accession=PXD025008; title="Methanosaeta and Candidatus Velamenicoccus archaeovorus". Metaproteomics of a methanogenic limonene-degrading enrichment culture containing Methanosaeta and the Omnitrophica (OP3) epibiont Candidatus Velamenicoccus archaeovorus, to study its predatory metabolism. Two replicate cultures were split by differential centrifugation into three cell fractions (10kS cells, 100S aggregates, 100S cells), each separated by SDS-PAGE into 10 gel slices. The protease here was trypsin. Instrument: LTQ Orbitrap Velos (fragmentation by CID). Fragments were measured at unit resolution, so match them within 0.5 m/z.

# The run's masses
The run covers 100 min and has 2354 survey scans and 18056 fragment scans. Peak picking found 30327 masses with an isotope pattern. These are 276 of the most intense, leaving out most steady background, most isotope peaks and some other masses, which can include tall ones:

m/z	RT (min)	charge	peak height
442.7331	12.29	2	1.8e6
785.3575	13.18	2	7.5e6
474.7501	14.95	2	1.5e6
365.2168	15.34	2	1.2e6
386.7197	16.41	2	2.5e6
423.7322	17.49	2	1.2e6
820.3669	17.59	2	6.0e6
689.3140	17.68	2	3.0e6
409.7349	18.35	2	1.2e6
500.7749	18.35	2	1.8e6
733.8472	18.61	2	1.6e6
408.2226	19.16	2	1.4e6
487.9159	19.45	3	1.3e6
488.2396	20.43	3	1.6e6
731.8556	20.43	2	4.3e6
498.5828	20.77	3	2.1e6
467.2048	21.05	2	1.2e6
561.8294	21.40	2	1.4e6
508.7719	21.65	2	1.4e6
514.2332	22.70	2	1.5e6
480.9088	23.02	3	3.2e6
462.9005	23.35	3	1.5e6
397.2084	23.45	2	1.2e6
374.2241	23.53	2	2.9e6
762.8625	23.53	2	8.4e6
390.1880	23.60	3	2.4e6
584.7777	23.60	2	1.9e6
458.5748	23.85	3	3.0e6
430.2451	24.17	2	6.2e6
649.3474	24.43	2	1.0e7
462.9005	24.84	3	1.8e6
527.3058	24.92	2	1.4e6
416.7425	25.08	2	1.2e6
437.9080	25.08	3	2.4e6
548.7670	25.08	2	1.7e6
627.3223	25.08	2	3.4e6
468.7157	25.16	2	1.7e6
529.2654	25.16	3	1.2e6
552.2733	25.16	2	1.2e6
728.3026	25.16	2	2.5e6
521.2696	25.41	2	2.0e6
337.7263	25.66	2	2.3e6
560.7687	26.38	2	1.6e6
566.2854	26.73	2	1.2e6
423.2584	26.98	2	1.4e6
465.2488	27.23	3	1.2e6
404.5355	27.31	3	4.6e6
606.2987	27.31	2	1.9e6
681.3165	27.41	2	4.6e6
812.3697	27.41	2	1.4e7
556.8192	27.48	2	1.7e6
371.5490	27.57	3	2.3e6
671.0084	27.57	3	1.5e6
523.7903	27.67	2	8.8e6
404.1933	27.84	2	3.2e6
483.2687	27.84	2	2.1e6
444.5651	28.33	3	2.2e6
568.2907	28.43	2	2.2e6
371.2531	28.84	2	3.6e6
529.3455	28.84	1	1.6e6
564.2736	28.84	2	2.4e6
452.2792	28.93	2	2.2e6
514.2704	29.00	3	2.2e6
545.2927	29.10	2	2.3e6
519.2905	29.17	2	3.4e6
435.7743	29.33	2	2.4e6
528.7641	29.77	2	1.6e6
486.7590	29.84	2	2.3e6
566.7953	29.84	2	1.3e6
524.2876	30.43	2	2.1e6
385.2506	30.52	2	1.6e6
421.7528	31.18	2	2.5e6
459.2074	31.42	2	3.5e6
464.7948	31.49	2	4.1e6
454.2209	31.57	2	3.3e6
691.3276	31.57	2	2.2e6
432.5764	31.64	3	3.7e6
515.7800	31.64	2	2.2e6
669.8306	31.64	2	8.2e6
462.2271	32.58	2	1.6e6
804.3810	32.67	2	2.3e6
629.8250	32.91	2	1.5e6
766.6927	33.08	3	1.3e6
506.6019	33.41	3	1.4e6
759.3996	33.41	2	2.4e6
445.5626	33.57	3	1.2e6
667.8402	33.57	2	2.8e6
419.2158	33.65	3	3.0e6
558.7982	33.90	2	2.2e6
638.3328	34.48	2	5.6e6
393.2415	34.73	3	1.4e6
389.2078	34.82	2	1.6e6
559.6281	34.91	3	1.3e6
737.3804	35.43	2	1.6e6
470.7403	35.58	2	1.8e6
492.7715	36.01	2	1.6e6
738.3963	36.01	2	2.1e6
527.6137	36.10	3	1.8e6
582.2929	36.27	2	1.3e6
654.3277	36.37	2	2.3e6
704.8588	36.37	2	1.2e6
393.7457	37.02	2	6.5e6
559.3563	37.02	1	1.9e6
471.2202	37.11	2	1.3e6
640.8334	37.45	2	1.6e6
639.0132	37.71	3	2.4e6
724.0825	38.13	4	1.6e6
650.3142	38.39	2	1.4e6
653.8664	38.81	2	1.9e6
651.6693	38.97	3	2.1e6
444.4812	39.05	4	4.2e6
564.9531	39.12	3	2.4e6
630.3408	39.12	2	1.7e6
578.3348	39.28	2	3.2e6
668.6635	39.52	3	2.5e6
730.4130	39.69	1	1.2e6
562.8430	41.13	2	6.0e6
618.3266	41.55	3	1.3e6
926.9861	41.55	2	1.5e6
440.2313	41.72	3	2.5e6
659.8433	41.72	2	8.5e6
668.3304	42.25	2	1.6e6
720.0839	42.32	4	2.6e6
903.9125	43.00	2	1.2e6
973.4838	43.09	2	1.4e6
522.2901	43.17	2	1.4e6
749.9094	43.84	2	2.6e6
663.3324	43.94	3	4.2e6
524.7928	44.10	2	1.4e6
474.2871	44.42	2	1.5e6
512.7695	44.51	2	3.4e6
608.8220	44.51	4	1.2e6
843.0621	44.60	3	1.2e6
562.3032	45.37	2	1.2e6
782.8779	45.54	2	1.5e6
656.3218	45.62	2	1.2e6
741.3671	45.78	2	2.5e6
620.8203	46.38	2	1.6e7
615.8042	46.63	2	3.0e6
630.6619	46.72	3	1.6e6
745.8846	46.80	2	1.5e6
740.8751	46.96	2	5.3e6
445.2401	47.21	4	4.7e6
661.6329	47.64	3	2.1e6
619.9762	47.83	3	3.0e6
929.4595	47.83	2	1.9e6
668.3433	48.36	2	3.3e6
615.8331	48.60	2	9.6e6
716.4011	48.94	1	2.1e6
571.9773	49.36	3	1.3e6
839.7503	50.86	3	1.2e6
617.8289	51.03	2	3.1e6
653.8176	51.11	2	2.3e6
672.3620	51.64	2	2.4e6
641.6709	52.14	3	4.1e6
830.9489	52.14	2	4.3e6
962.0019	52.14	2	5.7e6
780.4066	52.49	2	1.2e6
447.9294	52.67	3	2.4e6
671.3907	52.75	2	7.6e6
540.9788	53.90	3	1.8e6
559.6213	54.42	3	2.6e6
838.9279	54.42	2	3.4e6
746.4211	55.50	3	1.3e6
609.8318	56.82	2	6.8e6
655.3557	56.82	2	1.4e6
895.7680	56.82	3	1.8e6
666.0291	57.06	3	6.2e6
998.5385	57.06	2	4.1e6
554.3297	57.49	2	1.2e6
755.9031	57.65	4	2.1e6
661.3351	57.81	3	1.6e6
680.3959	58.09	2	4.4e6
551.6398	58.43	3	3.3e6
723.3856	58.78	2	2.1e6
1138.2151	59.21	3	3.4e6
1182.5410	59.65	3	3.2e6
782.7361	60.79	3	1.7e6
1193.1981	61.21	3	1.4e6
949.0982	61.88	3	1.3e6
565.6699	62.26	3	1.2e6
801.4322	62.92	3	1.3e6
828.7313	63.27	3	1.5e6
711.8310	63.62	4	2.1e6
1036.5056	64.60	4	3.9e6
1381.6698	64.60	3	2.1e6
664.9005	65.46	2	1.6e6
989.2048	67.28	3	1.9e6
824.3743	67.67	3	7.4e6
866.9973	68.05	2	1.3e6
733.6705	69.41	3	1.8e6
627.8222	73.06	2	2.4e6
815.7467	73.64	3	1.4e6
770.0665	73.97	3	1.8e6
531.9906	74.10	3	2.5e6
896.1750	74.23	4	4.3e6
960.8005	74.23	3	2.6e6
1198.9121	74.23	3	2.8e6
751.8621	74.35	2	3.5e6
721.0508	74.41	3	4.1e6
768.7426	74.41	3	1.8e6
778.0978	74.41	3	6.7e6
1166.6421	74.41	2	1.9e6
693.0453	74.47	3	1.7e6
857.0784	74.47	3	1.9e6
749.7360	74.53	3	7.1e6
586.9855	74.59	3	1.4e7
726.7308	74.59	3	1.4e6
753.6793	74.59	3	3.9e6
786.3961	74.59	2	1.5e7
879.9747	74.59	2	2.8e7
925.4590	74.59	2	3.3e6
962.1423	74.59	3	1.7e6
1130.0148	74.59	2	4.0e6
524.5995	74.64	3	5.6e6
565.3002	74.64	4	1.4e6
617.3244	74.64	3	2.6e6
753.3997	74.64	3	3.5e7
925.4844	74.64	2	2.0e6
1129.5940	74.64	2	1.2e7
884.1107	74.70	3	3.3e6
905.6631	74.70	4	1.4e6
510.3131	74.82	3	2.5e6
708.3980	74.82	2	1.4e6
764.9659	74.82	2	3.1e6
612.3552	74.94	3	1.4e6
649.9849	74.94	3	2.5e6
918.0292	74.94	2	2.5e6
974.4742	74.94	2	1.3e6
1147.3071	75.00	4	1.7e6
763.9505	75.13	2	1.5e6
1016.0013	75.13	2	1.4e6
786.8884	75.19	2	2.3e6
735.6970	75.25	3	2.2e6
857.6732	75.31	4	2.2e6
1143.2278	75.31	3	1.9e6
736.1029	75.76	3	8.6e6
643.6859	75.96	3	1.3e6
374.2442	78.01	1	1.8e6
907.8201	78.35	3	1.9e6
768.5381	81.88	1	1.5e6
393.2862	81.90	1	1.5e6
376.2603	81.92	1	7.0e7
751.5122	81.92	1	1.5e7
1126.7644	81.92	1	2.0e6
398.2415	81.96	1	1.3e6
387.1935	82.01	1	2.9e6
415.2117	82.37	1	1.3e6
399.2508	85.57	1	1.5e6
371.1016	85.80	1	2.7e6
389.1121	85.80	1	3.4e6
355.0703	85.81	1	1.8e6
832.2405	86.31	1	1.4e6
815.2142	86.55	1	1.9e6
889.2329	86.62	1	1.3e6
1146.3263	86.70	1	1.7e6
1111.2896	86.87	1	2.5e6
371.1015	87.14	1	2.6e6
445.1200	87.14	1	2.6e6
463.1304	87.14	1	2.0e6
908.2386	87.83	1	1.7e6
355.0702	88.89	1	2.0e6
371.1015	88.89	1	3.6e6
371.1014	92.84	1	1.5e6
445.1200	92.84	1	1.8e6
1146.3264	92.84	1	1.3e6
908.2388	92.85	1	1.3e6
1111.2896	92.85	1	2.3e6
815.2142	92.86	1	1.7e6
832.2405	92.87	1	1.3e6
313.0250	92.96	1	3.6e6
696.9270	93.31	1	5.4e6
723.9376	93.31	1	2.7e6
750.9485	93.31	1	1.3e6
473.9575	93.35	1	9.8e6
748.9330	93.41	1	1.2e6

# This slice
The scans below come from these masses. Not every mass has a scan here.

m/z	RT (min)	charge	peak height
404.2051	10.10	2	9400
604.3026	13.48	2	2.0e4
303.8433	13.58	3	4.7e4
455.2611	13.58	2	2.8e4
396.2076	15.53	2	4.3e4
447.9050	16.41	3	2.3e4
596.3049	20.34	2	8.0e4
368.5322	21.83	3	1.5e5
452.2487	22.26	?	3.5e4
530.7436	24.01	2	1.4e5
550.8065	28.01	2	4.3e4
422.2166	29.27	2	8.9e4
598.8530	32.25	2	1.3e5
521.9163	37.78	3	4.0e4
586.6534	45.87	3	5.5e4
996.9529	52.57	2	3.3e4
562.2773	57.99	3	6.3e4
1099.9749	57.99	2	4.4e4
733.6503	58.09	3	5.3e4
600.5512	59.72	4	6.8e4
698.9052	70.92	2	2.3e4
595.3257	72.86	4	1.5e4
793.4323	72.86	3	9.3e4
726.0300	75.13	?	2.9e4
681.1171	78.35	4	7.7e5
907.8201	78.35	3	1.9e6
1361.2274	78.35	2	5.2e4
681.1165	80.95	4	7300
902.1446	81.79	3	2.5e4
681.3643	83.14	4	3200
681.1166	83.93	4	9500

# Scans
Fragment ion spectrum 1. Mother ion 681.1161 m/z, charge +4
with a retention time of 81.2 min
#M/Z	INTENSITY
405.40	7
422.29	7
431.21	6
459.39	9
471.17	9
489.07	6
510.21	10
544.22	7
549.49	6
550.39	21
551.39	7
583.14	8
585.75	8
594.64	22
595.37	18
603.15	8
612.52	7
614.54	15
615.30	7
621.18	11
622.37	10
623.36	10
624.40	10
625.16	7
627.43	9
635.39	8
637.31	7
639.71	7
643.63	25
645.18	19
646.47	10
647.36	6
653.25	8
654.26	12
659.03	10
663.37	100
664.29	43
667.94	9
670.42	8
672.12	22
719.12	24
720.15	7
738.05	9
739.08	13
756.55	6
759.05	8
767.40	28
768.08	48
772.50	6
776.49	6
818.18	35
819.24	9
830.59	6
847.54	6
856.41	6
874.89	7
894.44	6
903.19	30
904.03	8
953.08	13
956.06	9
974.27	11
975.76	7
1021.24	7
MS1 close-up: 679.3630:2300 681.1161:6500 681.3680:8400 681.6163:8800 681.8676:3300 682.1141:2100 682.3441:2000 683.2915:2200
Assigned peaks: y5 663.37, y5 isotope 664.29, b8 818.18, y18 2+ 903.19, y15 2+ 767.40, b7 719.12, y5-H2O 645.18, b10 974.27, y11 2+ 624.40, b8 isotope 819.24, b7 isotope 720.15
ID: VNAASEFVVGLTGAASATVEALIQQFK
Reliability: 0.99
Not ruled out: n/a

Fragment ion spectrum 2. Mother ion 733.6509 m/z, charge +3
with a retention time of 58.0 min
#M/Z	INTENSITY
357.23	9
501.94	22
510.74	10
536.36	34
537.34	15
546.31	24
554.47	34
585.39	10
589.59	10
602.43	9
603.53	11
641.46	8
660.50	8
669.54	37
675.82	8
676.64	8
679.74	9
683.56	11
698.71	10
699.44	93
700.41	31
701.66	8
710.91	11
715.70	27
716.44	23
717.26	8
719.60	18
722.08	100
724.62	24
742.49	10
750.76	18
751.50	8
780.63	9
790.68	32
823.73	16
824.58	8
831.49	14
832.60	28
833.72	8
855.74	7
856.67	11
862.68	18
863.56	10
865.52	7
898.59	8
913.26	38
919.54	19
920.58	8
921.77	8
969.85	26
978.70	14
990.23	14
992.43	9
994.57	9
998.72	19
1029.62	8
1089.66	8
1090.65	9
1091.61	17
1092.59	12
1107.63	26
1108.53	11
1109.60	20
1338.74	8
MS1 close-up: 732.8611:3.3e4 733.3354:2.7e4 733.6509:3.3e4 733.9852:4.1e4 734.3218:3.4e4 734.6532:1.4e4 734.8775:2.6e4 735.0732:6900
Assigned peaks: y6 699.44, b13 2+ 669.54, y5 536.36, y6 isotope 700.41, b15 2+ 832.60, b7 716.44, b10 1109.60, b18 2+ 998.72, y8 919.54, y5 isotope 537.34, b8 831.49, y17 2+ 978.70, y11 2+ 603.53, y13 2+ 742.49, b6-NH3 585.39, b4 357.23, y10 1090.65, b6 602.43, b9 994.57, b7 isotope 717.26, y8 isotope 920.58, b13-H2O 2+ 660.50
ID: SGVLNMNDYDGNGYYFNAGK
Reliability: 0.99
Not ruled out: n/a

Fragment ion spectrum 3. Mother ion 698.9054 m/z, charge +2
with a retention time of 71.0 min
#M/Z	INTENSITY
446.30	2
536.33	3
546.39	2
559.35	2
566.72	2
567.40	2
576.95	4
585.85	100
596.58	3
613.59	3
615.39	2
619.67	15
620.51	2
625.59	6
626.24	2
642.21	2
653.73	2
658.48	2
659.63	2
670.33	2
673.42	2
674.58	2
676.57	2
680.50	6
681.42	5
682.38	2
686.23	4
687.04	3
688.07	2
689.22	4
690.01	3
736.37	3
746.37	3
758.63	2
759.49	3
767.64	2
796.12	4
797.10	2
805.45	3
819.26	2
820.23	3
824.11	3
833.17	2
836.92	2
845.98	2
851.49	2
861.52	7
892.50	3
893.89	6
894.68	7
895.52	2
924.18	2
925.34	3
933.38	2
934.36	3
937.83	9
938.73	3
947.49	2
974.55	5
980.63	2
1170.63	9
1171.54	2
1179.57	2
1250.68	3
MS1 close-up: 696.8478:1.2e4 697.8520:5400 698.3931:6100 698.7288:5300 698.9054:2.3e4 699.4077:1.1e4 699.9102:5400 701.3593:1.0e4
Assigned peaks: y11 2+ 585.85, y11 1170.63, y8 861.52, y9 974.55, b5 536.33, y7 746.37, b12 1250.68, y5 546.39, b8 851.49, y11 isotope 1171.54
ID: LLPVLDSLEQAAK
Reliability: 0.99
Not ruled out: n/a

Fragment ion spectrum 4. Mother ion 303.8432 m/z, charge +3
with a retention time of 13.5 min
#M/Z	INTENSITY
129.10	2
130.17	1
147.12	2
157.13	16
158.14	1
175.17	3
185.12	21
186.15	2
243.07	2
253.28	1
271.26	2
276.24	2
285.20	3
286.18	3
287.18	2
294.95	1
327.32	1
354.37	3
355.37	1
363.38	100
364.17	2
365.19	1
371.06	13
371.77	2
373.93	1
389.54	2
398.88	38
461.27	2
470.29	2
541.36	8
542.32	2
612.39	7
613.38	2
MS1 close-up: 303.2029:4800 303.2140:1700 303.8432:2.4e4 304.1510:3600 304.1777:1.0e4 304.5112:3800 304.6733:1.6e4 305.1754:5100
Assigned peaks: y6 2+ 363.38, y7 2+ 398.88, b2 or b4 2+ 185.12, a2 157.13, y4 541.36, y6-H2O 2+ 354.37, y1 147.12, y4 isotope 542.32
ID: LAALEHQK
Reliability: 0.90
Not ruled out: n/a

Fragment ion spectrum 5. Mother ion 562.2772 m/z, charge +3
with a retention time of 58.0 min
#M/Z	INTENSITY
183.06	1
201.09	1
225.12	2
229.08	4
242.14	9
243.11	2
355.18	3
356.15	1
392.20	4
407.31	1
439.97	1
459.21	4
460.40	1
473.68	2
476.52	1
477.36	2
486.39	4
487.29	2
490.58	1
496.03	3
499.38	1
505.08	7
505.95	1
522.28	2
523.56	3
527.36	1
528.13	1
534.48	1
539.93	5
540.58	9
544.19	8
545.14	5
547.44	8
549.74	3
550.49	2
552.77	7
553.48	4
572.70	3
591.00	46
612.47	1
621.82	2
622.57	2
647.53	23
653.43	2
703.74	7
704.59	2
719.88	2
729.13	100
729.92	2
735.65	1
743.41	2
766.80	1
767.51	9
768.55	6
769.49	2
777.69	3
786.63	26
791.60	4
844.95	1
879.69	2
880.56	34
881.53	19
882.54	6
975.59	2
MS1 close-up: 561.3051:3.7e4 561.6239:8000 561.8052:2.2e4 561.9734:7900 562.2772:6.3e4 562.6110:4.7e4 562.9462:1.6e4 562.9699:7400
Assigned peaks: y11 2+ 729.13, y9 2+ 591.00, y12 2+ 786.63, y10 2+ 647.53, y8 2+ 547.44, b4 505.08, b2 229.08, b3 392.20, b4 isotope 505.95
ID: LDYLSFEEDELRR
Reliability: 0.95
Not ruled out: n/a

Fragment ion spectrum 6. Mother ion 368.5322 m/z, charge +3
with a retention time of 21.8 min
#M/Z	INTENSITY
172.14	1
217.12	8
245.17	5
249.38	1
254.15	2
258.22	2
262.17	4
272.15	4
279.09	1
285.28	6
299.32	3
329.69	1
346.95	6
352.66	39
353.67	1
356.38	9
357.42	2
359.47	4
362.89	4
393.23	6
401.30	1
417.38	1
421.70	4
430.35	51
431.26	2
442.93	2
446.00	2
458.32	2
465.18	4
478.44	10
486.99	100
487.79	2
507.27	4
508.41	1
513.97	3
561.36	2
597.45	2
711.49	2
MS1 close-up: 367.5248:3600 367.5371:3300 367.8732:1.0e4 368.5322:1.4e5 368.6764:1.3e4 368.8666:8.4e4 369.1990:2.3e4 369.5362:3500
Assigned peaks: y8 2+ 486.99, y7 2+ 430.35, y6 2+ 352.66, b6 2+ 356.38, a2 217.12, y3 393.23, y4 507.27, b8 2+ 465.18, y2 262.17, b5 2+ 299.32, b5 597.45, y4 isotope 508.41
ID: MLRPVNMSR
Reliability: 0.99
Not ruled out: n/a

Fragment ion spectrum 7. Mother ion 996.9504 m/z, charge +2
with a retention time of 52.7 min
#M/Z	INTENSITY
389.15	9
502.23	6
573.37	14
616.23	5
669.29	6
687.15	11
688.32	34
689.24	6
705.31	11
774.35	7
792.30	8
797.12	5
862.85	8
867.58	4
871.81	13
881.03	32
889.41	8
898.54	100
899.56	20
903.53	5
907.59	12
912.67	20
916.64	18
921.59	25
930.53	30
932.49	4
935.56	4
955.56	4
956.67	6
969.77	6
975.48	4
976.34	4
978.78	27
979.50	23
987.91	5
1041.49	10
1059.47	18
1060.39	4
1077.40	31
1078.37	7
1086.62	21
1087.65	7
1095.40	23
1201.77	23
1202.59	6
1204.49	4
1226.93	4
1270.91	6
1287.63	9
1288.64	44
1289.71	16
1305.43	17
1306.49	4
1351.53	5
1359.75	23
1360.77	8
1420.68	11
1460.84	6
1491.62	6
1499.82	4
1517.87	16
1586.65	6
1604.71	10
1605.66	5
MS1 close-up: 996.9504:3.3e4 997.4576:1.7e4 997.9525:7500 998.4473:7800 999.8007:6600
Assigned peaks: y8 898.54, y12 1288.64, y6 688.32, b18 2+ 881.03, b12-H2O 1077.40, b19 2+ 930.53, y11 1201.77, b12 1095.40, y13 1359.75, y10 1086.62, y8 isotope 899.56, b14 1305.43, y15 1517.87, y12 isotope 1289.71, y5 573.37, b8 705.31, b8-H2O 687.15, b15 1420.68, b17 1604.71, y3 389.15, b14-H2O 1287.63, y13 isotope 1360.77, b9 792.30, b10-H2O 889.41, b9-H2O 774.35, y10 isotope 1087.65, b12-H2O isotope 1078.37, y14 1460.84, y11 isotope 1202.59, y6 isotope 689.24, y4 502.23, b17-H2O 1586.65, b16 1491.62, b17 isotope 1605.66, precursor-H2O 2+ 987.91, b7-H2O 616.23, b14 isotope 1306.49, y17 2+ 867.58, y15-H2O 1499.82
ID: SGDDTGTASDSTPIDALRVD
Reliability: 0.99
Not ruled out: n/a

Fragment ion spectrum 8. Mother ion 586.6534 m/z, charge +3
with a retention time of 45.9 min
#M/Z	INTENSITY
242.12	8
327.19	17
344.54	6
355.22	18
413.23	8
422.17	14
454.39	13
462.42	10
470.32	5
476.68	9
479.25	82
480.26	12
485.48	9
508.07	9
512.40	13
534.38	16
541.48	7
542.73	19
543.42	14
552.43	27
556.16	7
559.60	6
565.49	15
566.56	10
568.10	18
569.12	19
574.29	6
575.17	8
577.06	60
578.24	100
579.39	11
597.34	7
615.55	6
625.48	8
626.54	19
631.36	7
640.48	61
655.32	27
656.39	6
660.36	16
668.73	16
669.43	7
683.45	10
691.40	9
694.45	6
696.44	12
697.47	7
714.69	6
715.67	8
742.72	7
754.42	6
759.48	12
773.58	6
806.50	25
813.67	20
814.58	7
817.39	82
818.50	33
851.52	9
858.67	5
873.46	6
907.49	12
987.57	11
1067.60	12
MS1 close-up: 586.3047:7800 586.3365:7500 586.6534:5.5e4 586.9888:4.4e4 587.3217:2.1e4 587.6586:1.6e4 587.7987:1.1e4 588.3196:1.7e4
Assigned peaks: y5 578.24, y4 479.25, b13 2+ 640.48, b7 655.32, y10 2+ 552.43, b16 2+ or y7 806.50, b11 2+ 534.38, b14 2+ 668.73, y10-H2O 2+ 543.42, y3 422.17, y8 2+ 454.39, y8 907.49, y4 isotope 480.26, b11 1067.60, y5 isotope 579.39, b10 2+ 476.68, y6 691.40, b13-H2O 2+ 631.36, b7 isotope 656.39
ID: GKLDAVAPVTDIVGM[Oxidation]QK
Reliability: 0.99
Not ruled out: n/a

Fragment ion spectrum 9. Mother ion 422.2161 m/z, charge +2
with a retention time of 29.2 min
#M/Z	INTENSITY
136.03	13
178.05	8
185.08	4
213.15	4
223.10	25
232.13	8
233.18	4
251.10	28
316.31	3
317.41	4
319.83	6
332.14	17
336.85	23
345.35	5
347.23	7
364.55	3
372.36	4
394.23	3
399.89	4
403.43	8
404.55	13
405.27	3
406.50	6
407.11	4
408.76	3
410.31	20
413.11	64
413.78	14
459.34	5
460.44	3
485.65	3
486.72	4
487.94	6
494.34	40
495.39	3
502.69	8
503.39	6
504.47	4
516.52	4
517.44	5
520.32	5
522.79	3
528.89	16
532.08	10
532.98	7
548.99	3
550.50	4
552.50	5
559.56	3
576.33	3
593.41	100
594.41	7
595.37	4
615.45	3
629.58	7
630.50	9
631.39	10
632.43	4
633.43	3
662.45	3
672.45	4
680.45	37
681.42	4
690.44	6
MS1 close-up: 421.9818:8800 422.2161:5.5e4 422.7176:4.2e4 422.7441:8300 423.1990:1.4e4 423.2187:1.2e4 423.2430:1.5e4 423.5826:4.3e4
Assigned peaks: y5 593.41, precursor-H2O 2+ 413.11, y4 494.34, y6 680.45, b2 251.10, a2 223.10, b3-H2O 332.14, y3 347.23, y5 isotope 594.41, y6 isotope 681.42, y4 isotope 495.39, y5-NH3 576.33, y6-H2O 662.45
ID: YSVFAEK
Reliability: 0.70
Not ruled out: n/a

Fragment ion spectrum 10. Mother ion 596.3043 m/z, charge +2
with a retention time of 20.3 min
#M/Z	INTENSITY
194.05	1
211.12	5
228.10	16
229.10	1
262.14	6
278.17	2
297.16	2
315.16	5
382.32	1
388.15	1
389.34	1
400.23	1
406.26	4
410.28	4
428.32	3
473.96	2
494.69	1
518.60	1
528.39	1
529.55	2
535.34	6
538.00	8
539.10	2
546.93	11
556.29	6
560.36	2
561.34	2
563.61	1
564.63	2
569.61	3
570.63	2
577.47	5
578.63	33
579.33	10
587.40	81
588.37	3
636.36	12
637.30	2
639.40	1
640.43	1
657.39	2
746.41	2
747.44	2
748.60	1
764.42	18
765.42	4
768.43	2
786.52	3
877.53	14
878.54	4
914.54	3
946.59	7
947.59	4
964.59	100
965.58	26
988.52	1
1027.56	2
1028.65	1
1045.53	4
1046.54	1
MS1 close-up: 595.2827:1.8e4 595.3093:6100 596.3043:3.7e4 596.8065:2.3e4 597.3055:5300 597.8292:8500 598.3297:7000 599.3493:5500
Assigned peaks: y8 964.59, precursor-H2O 2+ 587.40, y8 isotope 965.58, y6 764.42, b2 228.10, y7 877.53, y5 636.36, y9 2+ 546.93, y9-H2O 2+ 538.00, y8-H2O 946.59, b5 556.29, y4 535.34, b2-NH3 211.12, b3 315.16, b4-H2O 410.28, b9 1045.53, y7 isotope 878.54, y3 406.26, y6 isotope 765.42, b4 428.32, b7 786.52, b8 914.54, y6-NH3 747.44, y2 278.17, y5 isotope 637.30, y6-H2O 746.41, b9 isotope 1046.54, y6-NH3 isotope 748.60
ID: VQSLQTEQMK
Reliability: 0.99
Not ruled out: n/a

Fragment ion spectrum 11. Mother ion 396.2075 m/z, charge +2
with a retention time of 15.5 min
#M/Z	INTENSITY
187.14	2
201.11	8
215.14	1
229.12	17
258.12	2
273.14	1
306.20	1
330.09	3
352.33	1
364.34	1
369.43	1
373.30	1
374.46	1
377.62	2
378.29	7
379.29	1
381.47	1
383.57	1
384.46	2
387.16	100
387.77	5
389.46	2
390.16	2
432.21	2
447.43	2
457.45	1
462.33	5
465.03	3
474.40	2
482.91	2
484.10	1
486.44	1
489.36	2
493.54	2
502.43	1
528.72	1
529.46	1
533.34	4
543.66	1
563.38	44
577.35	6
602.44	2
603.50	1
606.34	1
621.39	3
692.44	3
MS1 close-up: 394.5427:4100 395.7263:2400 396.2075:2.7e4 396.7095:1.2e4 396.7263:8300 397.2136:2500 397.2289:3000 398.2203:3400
Assigned peaks: y5 563.38, b2 229.12, a2 201.11, y4 462.33, b3 330.09, y6 692.44
ID: VETGVMR
Reliability: 0.95
Not ruled out: n/a

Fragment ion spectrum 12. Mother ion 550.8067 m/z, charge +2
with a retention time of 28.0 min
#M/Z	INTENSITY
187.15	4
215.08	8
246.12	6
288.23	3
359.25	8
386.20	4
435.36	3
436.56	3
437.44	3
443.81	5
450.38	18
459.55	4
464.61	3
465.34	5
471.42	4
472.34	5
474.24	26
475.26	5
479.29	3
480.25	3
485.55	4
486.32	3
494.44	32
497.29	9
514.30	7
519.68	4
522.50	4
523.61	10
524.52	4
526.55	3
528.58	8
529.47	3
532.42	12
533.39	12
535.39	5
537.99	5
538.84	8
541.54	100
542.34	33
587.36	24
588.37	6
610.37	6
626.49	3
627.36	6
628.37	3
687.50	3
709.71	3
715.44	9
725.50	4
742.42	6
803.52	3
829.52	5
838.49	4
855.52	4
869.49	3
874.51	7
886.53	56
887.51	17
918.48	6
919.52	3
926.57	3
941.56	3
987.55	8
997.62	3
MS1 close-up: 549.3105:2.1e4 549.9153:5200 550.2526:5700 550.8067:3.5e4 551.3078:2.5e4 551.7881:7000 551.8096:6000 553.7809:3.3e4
Assigned peaks: precursor-H2O 2+ 541.54, y8 886.53, y9 2+ 494.44, y4 474.24, y5 587.36, y8 isotope 887.51, y6 715.44, b5-NH3 497.29, b2 215.08, y9 987.55, y3 359.25, b5 514.30, b6-NH3 610.37, b6 627.36, y2 246.12, b7 742.42, y5 isotope 588.37, y7 829.52, y4 isotope 475.26, b4 386.20, a2 187.15, b8 855.52, b8-NH3 838.49, b9 926.57, y8-NH3 869.49
ID: ITGNQIDIAR
Reliability: 0.99
Not ruled out: n/a

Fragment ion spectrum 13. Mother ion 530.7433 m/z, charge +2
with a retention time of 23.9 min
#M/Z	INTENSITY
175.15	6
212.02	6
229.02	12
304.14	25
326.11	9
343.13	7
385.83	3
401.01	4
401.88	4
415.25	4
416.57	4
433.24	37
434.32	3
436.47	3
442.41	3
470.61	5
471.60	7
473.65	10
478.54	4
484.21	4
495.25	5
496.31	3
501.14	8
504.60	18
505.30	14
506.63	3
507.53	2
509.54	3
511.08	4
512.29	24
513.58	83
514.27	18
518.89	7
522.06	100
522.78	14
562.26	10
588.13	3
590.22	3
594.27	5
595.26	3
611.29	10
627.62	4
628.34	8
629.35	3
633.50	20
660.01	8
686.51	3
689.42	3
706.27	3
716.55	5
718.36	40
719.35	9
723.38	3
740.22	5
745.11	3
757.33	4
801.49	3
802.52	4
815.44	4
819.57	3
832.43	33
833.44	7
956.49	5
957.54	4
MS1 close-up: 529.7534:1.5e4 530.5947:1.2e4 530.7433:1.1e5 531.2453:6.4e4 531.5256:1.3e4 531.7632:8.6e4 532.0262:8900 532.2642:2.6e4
Assigned peaks: precursor-H2O 2+ 522.06, y5 718.36, y3 433.24, y6 832.43, y2 304.14, b4-NH3 512.29, y4-H2O 514.27, b2 229.02, b5-NH3 611.29, y7 2+ 473.65, b3-NH3 326.11, y5 isotope 719.35, b5 628.34, b3 343.13, y6 isotope 833.44, b2-NH3 212.02, y1 175.15, b6-NH3 740.22, b6 757.33, y3-H2O 415.25, y6-NH3 815.44, y3 isotope 434.32, b5 isotope 629.35
ID: NNNWVEER
Reliability: 0.99
Not ruled out: n/a

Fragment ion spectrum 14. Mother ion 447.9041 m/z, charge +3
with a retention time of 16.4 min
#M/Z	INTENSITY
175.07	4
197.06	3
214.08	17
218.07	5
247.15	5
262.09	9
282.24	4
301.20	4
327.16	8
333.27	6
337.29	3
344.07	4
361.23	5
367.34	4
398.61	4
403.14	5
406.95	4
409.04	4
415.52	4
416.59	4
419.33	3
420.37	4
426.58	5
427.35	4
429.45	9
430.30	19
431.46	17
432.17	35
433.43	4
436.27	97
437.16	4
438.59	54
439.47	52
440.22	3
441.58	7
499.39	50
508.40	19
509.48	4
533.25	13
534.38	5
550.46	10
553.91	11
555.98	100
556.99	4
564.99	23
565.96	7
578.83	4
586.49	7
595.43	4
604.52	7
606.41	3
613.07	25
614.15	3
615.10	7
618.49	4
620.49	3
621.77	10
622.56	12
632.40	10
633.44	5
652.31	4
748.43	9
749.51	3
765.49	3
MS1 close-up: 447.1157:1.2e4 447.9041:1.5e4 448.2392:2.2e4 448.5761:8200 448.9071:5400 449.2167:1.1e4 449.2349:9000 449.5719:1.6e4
Assigned peaks: no ion series assigned
ID: unidentified

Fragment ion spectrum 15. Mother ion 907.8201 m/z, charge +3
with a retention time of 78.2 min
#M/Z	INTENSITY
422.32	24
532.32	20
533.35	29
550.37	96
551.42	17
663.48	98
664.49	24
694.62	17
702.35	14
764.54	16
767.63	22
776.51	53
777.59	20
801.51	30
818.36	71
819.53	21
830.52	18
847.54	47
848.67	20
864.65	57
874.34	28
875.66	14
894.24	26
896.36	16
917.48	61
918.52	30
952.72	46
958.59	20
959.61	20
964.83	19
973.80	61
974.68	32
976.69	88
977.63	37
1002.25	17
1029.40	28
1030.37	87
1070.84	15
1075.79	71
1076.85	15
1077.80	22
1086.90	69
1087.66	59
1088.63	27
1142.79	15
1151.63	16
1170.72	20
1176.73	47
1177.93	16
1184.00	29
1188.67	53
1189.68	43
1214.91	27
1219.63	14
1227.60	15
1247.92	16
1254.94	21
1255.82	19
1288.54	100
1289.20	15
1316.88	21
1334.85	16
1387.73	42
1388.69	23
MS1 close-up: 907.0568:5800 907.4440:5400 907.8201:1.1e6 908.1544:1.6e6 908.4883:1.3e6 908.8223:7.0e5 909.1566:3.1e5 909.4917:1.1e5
Assigned peaks: b26 2+ 1288.54, y5 663.48, y4 550.37, y8 976.69, b22 2+ 1030.37, y16 2+ or b8 818.36, y21 2+ or y9 1075.79, b23 2+ 1086.90, b21 2+ 973.80, b9 917.48, b19-H2O 2+ 864.65, y6 776.51, b12 1188.67, y7 847.54, y10 1176.73, y19 2+ 952.72, b12 isotope 1189.68, b15 1387.73, y8 isotope 977.63, b9 isotope 918.52, b8-NH3 801.51, y23 2+ 1184.00, y4-NH3 533.35, b25 2+ 1214.91, y18-H2O 2+ 894.24, y3 422.32, y5 isotope 664.49, b15 isotope 1388.69, b23-H2O 2+ 1077.80, y15 2+ 767.63, b14 or y12-H2O 1316.88, y25 2+ 1254.94, b12-H2O 1170.72, y8-H2O 958.59, y6 isotope 777.59, y7 isotope 848.67, y4-H2O 532.32, y7-NH3 830.52, b15 2+ or y13-H2O 2+ 694.62, y4 isotope 551.42, y20 2+ 1002.25, b17-H2O 2+ 764.54, y12 1334.85, y10 isotope 1177.93, b7-NH3 702.35
ID: VNAASEFVVGLTGAASATVEALIQQFK
Reliability: 0.99
Not ruled out: n/a

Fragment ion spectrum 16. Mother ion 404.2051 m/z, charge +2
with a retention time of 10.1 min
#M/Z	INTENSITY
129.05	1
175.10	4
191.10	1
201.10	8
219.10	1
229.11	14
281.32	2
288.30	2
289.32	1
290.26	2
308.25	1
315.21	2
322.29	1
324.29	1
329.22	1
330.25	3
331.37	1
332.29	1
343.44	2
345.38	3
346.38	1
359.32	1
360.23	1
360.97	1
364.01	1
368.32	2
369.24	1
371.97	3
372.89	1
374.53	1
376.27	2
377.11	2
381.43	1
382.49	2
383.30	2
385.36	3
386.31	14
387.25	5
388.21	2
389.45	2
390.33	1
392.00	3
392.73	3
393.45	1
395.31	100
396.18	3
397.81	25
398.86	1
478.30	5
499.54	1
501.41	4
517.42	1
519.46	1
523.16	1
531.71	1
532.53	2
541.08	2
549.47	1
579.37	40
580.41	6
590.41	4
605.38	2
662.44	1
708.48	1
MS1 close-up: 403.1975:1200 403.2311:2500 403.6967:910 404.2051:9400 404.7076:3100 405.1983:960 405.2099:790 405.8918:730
Against scan 11, this peptide measures about 16.00 Da heavier. Shared peaks include scan 11's b2 and b3. Moved by the same mass: scan 11's y4 to 478.30, y5 to 579.37.
Assigned peaks: precursor-H2O 2+ 395.31, y5 579.37, b2 229.11, a2 201.10, y5 isotope 580.41, b4 387.25, y4 478.30, y1 175.10, b3 330.25, y5 2+ 290.26, b4 isotope 388.21
ID: VETGVM[Oxidation]R
Reliability: 0.98
Not ruled out: n/a

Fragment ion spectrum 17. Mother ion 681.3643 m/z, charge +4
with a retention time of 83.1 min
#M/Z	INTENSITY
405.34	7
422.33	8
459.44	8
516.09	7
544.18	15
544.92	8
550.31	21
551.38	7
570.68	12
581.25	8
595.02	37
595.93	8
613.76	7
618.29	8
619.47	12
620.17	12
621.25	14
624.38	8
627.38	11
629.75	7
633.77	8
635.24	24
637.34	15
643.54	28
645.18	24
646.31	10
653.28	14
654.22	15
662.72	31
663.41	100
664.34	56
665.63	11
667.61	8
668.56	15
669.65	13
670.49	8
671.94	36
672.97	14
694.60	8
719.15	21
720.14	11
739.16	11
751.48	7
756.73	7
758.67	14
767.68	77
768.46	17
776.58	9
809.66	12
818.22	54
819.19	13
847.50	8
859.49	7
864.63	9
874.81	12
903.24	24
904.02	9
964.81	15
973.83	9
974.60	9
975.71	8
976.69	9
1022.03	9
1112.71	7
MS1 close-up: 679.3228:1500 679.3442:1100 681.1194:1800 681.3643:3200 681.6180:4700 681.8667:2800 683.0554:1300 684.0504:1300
Assigned peaks: y5 663.41, y15 2+ 767.68, y5 isotope 664.34, y16 2+ 818.22, y18 2+ 903.24, y4 550.31, y17 2+ 874.81, y14 2+ 739.16, y8 976.69, y6 776.58, y7 847.50, y3 422.33, y3-NH3 405.34, y4 isotope 551.38
ID: VN[Deamidated]AASEFVVGLTGAASATVEALIQQFK
Reliability: 0.45
Not ruled out: VNAASEFVVGLTGAASATVEALIQQFK as its M+1 isotope - 0.40

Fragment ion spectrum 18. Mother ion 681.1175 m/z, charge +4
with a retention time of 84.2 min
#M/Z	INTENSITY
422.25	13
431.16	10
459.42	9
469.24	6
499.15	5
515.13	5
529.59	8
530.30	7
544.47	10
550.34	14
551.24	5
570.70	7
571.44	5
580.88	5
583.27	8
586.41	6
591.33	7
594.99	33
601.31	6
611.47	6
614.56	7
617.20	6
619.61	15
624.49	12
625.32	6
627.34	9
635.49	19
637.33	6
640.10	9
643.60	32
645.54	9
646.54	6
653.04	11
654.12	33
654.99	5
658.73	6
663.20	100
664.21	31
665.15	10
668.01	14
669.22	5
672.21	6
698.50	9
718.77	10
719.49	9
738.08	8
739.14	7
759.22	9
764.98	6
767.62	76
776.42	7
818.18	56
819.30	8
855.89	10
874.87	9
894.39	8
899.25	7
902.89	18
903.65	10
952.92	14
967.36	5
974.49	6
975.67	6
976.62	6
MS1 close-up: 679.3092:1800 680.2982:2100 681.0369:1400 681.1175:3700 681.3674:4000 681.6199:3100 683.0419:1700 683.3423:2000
The same neutral mass as scan 15, in a different charge state, but 6 min later. Recurring here: that scan's y3, y4, y5, y6, y15 2+ and y19 2+.
Assigned peaks: y5 663.20, y15 2+ 767.62, y16 2+ or b8 818.18, b12 2+ 594.99, y5 isotope 664.21, y18 2+ 902.89, y4 550.34, y19 2+ 952.92, y12 2+ 668.01, y3 422.25, y11 2+ 624.49, y17 2+ 874.87, y6 776.42, b10 974.49, y4 isotope 551.24
ID: VNAASEFVVGLTGAASATVEALIQQFK
Reliability: 0.99
Not ruled out: n/a

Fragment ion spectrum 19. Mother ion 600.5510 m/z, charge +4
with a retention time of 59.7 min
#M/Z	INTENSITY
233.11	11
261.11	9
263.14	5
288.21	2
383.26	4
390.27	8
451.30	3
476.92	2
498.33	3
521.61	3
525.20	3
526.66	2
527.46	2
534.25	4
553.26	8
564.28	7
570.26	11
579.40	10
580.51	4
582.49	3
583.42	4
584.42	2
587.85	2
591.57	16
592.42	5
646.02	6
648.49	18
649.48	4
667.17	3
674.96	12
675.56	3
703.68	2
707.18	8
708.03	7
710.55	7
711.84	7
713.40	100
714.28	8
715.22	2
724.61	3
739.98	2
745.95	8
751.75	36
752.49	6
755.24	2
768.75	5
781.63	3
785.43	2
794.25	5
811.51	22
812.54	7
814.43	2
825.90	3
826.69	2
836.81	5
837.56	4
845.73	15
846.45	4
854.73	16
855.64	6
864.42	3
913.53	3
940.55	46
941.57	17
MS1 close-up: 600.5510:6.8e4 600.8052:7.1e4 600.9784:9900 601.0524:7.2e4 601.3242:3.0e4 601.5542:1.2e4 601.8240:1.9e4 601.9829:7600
Assigned peaks: y19 3+ 713.40, y20 3+ or b20 3+ 751.75, y15 2+ 854.73, b15 2+ or y15-H2O 2+ 845.73, y18 3+ 674.96, y15 3+ 570.26, b4 2+ 233.11, b5 or y5-H2O 579.40, y19-H2O 3+ 707.18, y6 710.55, b2 263.14, y3 383.26, b8 864.42, y4 498.33
ID: FDDSNLGDLNKIDNQIVDHVK
Reliability: 0.99
Not ruled out: n/a

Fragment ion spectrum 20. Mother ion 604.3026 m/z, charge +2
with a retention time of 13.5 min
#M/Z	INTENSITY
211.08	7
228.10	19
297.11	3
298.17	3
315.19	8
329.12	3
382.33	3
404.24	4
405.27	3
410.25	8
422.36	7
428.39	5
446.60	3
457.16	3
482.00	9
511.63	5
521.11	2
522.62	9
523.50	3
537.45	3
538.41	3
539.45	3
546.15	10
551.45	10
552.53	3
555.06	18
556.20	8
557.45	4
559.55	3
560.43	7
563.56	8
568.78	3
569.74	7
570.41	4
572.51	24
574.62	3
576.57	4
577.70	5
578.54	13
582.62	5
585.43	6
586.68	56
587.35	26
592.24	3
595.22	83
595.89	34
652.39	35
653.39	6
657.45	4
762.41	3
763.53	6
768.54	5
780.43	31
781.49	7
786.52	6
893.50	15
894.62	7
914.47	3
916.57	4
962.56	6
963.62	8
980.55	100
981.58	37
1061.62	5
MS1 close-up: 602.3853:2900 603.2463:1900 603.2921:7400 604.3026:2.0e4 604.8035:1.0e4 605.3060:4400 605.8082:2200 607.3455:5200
Against scan 10, the neutral mass is about 16.00 Da heavier. Recurring here: scan 10's b2, b3, b4, b7 and b8. Moved by the same mass: that scan's b9 to 1061.62, y3 to 422.36, y4 to 551.45, y5 to 652.39, y6 to 780.43.
Assigned peaks: y8 980.55, precursor-H2O 2+ 595.22, y8 isotope 981.58, y5 652.39, y6 780.43, b2 228.10, y9 2+ 555.06, y7 893.50, y4 551.45, y8-H2O 2+ 482.00, b4-H2O 410.25, b3 315.19, y3 422.36, y7 isotope 894.62, y6 isotope 781.49, b2-NH3 211.08, y5 isotope 653.39, y8-H2O 962.56, b7 786.52, b7-H2O 768.54, b4 428.39, b9 1061.62, b6 657.45, y3-H2O 404.24, y6-H2O 762.41, b5-NH3 539.45, y4 isotope 552.53, b8 914.47
ID: VQSLQTEQM[Oxidation]K
Reliability: 0.99
Not ruled out: n/a

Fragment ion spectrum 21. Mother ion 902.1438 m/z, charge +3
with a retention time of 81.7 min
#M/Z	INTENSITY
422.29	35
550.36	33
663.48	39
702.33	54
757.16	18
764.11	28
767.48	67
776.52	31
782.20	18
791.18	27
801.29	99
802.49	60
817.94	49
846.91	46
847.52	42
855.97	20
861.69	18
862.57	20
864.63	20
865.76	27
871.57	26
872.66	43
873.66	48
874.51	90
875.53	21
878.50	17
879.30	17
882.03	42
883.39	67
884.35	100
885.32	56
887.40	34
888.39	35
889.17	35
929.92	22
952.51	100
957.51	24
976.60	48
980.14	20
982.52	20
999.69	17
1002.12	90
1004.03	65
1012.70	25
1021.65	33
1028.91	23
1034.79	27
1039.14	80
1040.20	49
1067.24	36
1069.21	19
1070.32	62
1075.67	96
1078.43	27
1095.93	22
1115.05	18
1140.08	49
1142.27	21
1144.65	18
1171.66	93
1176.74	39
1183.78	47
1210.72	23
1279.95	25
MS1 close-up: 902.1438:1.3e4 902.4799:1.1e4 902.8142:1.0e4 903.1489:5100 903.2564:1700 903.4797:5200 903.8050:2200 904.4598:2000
Against scan 1, the neutral mass is about 17.03 Da lighter. Recurring here: scan 1's y5 and y15 2+. Shifted by that mass: scan 1's b7 to 702.33, b10 to 957.51.
Assigned peaks: y19 2+ 952.51, y9 1075.67, b12 1171.66, y17 2+ 874.51, y20 2+ 1002.12, y15 2+ 767.48, b7 702.33, y22 2+ 1140.08, y16 2+ 817.94, y8 976.60, y23 2+ 1183.78, y7 847.52, y5 663.48, y10 1176.74, y3 422.29, y4 550.36, b22 2+ 1021.65, y6 776.52, b23 2+ 1078.43, b26 2+ 1279.95, b22-H2O 2+ 1012.70, b10 957.51, b20 2+ 929.92, b24 2+ 1142.27, b19-H2O 2+ 855.97, b23-H2O 2+ 1069.21
ID: VN[Ammonia-loss]AASEFVVGLTGAASATVEALIQQFK
Reliability: 0.65
Not ruled out: n/a

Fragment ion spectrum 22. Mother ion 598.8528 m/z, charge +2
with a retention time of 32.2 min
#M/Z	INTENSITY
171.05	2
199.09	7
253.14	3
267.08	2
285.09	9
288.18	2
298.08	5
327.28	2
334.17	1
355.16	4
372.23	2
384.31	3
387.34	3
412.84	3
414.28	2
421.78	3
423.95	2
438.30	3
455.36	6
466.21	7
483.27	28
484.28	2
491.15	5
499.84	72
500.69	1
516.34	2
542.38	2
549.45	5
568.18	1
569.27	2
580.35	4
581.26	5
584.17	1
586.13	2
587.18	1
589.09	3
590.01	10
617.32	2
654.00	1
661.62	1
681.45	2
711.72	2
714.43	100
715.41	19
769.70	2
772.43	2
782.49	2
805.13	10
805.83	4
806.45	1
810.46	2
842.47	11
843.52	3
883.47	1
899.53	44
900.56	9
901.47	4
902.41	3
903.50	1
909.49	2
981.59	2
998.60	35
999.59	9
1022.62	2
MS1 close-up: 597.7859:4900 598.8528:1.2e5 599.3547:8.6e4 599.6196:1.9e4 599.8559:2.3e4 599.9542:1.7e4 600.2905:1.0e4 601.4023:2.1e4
Assigned peaks: y6 714.43, y9 2+ 499.84, y8 899.53, y9 998.60, b5 483.27, y6 isotope 715.41, y7 842.47, precursor-H2O 2+ 590.01, y8 isotope 900.56, y9 isotope 999.59, b2 199.09, b5-NH3 466.21, b3 298.08, y10 2+ 549.45, b6 580.35, b4 355.16, y7 2+ 421.78, y7 isotope 843.52, y3 387.34, b5 isotope 484.28, b10 1022.62, b8 810.46, y5 617.32, b9 909.49, y4 516.34, y2 288.18
ID: VVVGQPTEVIR
Reliability: 0.99
Not ruled out: n/a

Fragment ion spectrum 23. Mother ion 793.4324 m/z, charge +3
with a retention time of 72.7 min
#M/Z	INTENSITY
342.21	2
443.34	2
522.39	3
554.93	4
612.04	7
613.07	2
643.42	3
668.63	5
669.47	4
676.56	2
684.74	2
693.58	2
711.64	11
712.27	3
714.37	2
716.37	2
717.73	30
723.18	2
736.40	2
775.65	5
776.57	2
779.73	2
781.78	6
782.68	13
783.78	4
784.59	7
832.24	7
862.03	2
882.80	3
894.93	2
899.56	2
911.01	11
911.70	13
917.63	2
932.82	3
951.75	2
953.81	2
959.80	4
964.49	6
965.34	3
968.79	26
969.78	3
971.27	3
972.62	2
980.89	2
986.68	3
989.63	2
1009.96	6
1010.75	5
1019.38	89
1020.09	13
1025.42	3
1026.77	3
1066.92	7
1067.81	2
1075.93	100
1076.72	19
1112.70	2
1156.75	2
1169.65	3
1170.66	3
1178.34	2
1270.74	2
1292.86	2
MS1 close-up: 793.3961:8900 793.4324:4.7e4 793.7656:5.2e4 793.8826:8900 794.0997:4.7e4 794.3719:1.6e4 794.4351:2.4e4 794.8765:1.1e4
Assigned peaks: y20 2+ 1075.93, y19 2+ 1019.38, y20 3+ or y13 2+ 717.73, y18 2+ 968.79, y14 2+ 782.68, y17 2+ 911.01, y20-H2O 3+ 711.64, y11 2+ 612.04, y15 2+ 832.24, y12 2+ 668.63, y16 2+ 882.80, b10-H2O 1025.42, b11 1156.75, b12 1270.74, b3 342.21, b4 443.34, b7 716.37
ID: DIITDGTVEVLNPDLHIATLTK
Reliability: 0.99
Not ruled out: n/a

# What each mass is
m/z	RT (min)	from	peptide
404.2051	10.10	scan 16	VETGVM[Oxidation]R
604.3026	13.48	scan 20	VQSLQTEQM[Oxidation]K
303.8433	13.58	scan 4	LAALEHQK
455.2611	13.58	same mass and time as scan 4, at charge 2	LAALEHQK
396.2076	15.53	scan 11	VETGVMR
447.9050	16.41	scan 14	unassigned
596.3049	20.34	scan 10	VQSLQTEQMK
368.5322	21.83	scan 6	MLRPVNMSR
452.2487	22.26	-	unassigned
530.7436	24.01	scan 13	NNNWVEER
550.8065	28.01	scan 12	ITGNQIDIAR
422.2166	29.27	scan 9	YSVFAEK (uncertain)
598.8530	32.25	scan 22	VVVGQPTEVIR
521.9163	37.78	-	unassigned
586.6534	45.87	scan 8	GKLDAVAPVTDIVGM[Oxidation]QK
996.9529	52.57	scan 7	SGDDTGTASDSTPIDALRVD
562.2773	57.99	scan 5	LDYLSFEEDELRR
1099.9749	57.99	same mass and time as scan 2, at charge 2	SGVLNMNDYDGNGYYFNAGK
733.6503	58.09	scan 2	SGVLNMNDYDGNGYYFNAGK
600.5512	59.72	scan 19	FDDSNLGDLNKIDNQIVDHVK
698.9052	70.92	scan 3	LLPVLDSLEQAAK
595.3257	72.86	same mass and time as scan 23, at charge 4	DIITDGTVEVLNPDLHIATLTK
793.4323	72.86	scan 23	DIITDGTVEVLNPDLHIATLTK
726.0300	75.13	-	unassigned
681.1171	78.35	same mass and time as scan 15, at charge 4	VNAASEFVVGLTGAASATVEALIQQFK
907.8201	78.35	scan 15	VNAASEFVVGLTGAASATVEALIQQFK
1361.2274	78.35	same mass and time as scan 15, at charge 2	VNAASEFVVGLTGAASATVEALIQQFK
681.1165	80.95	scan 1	VNAASEFVVGLTGAASATVEALIQQFK
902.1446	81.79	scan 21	VN[Ammonia-loss]AASEFVVGLTGAASATVEALIQQFK (uncertain)
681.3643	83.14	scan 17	VN[Deamidated]AASEFVVGLTGAASATVEALIQQFK (modification uncertain)
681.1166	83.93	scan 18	VNAASEFVVGLTGAASATVEALIQQFK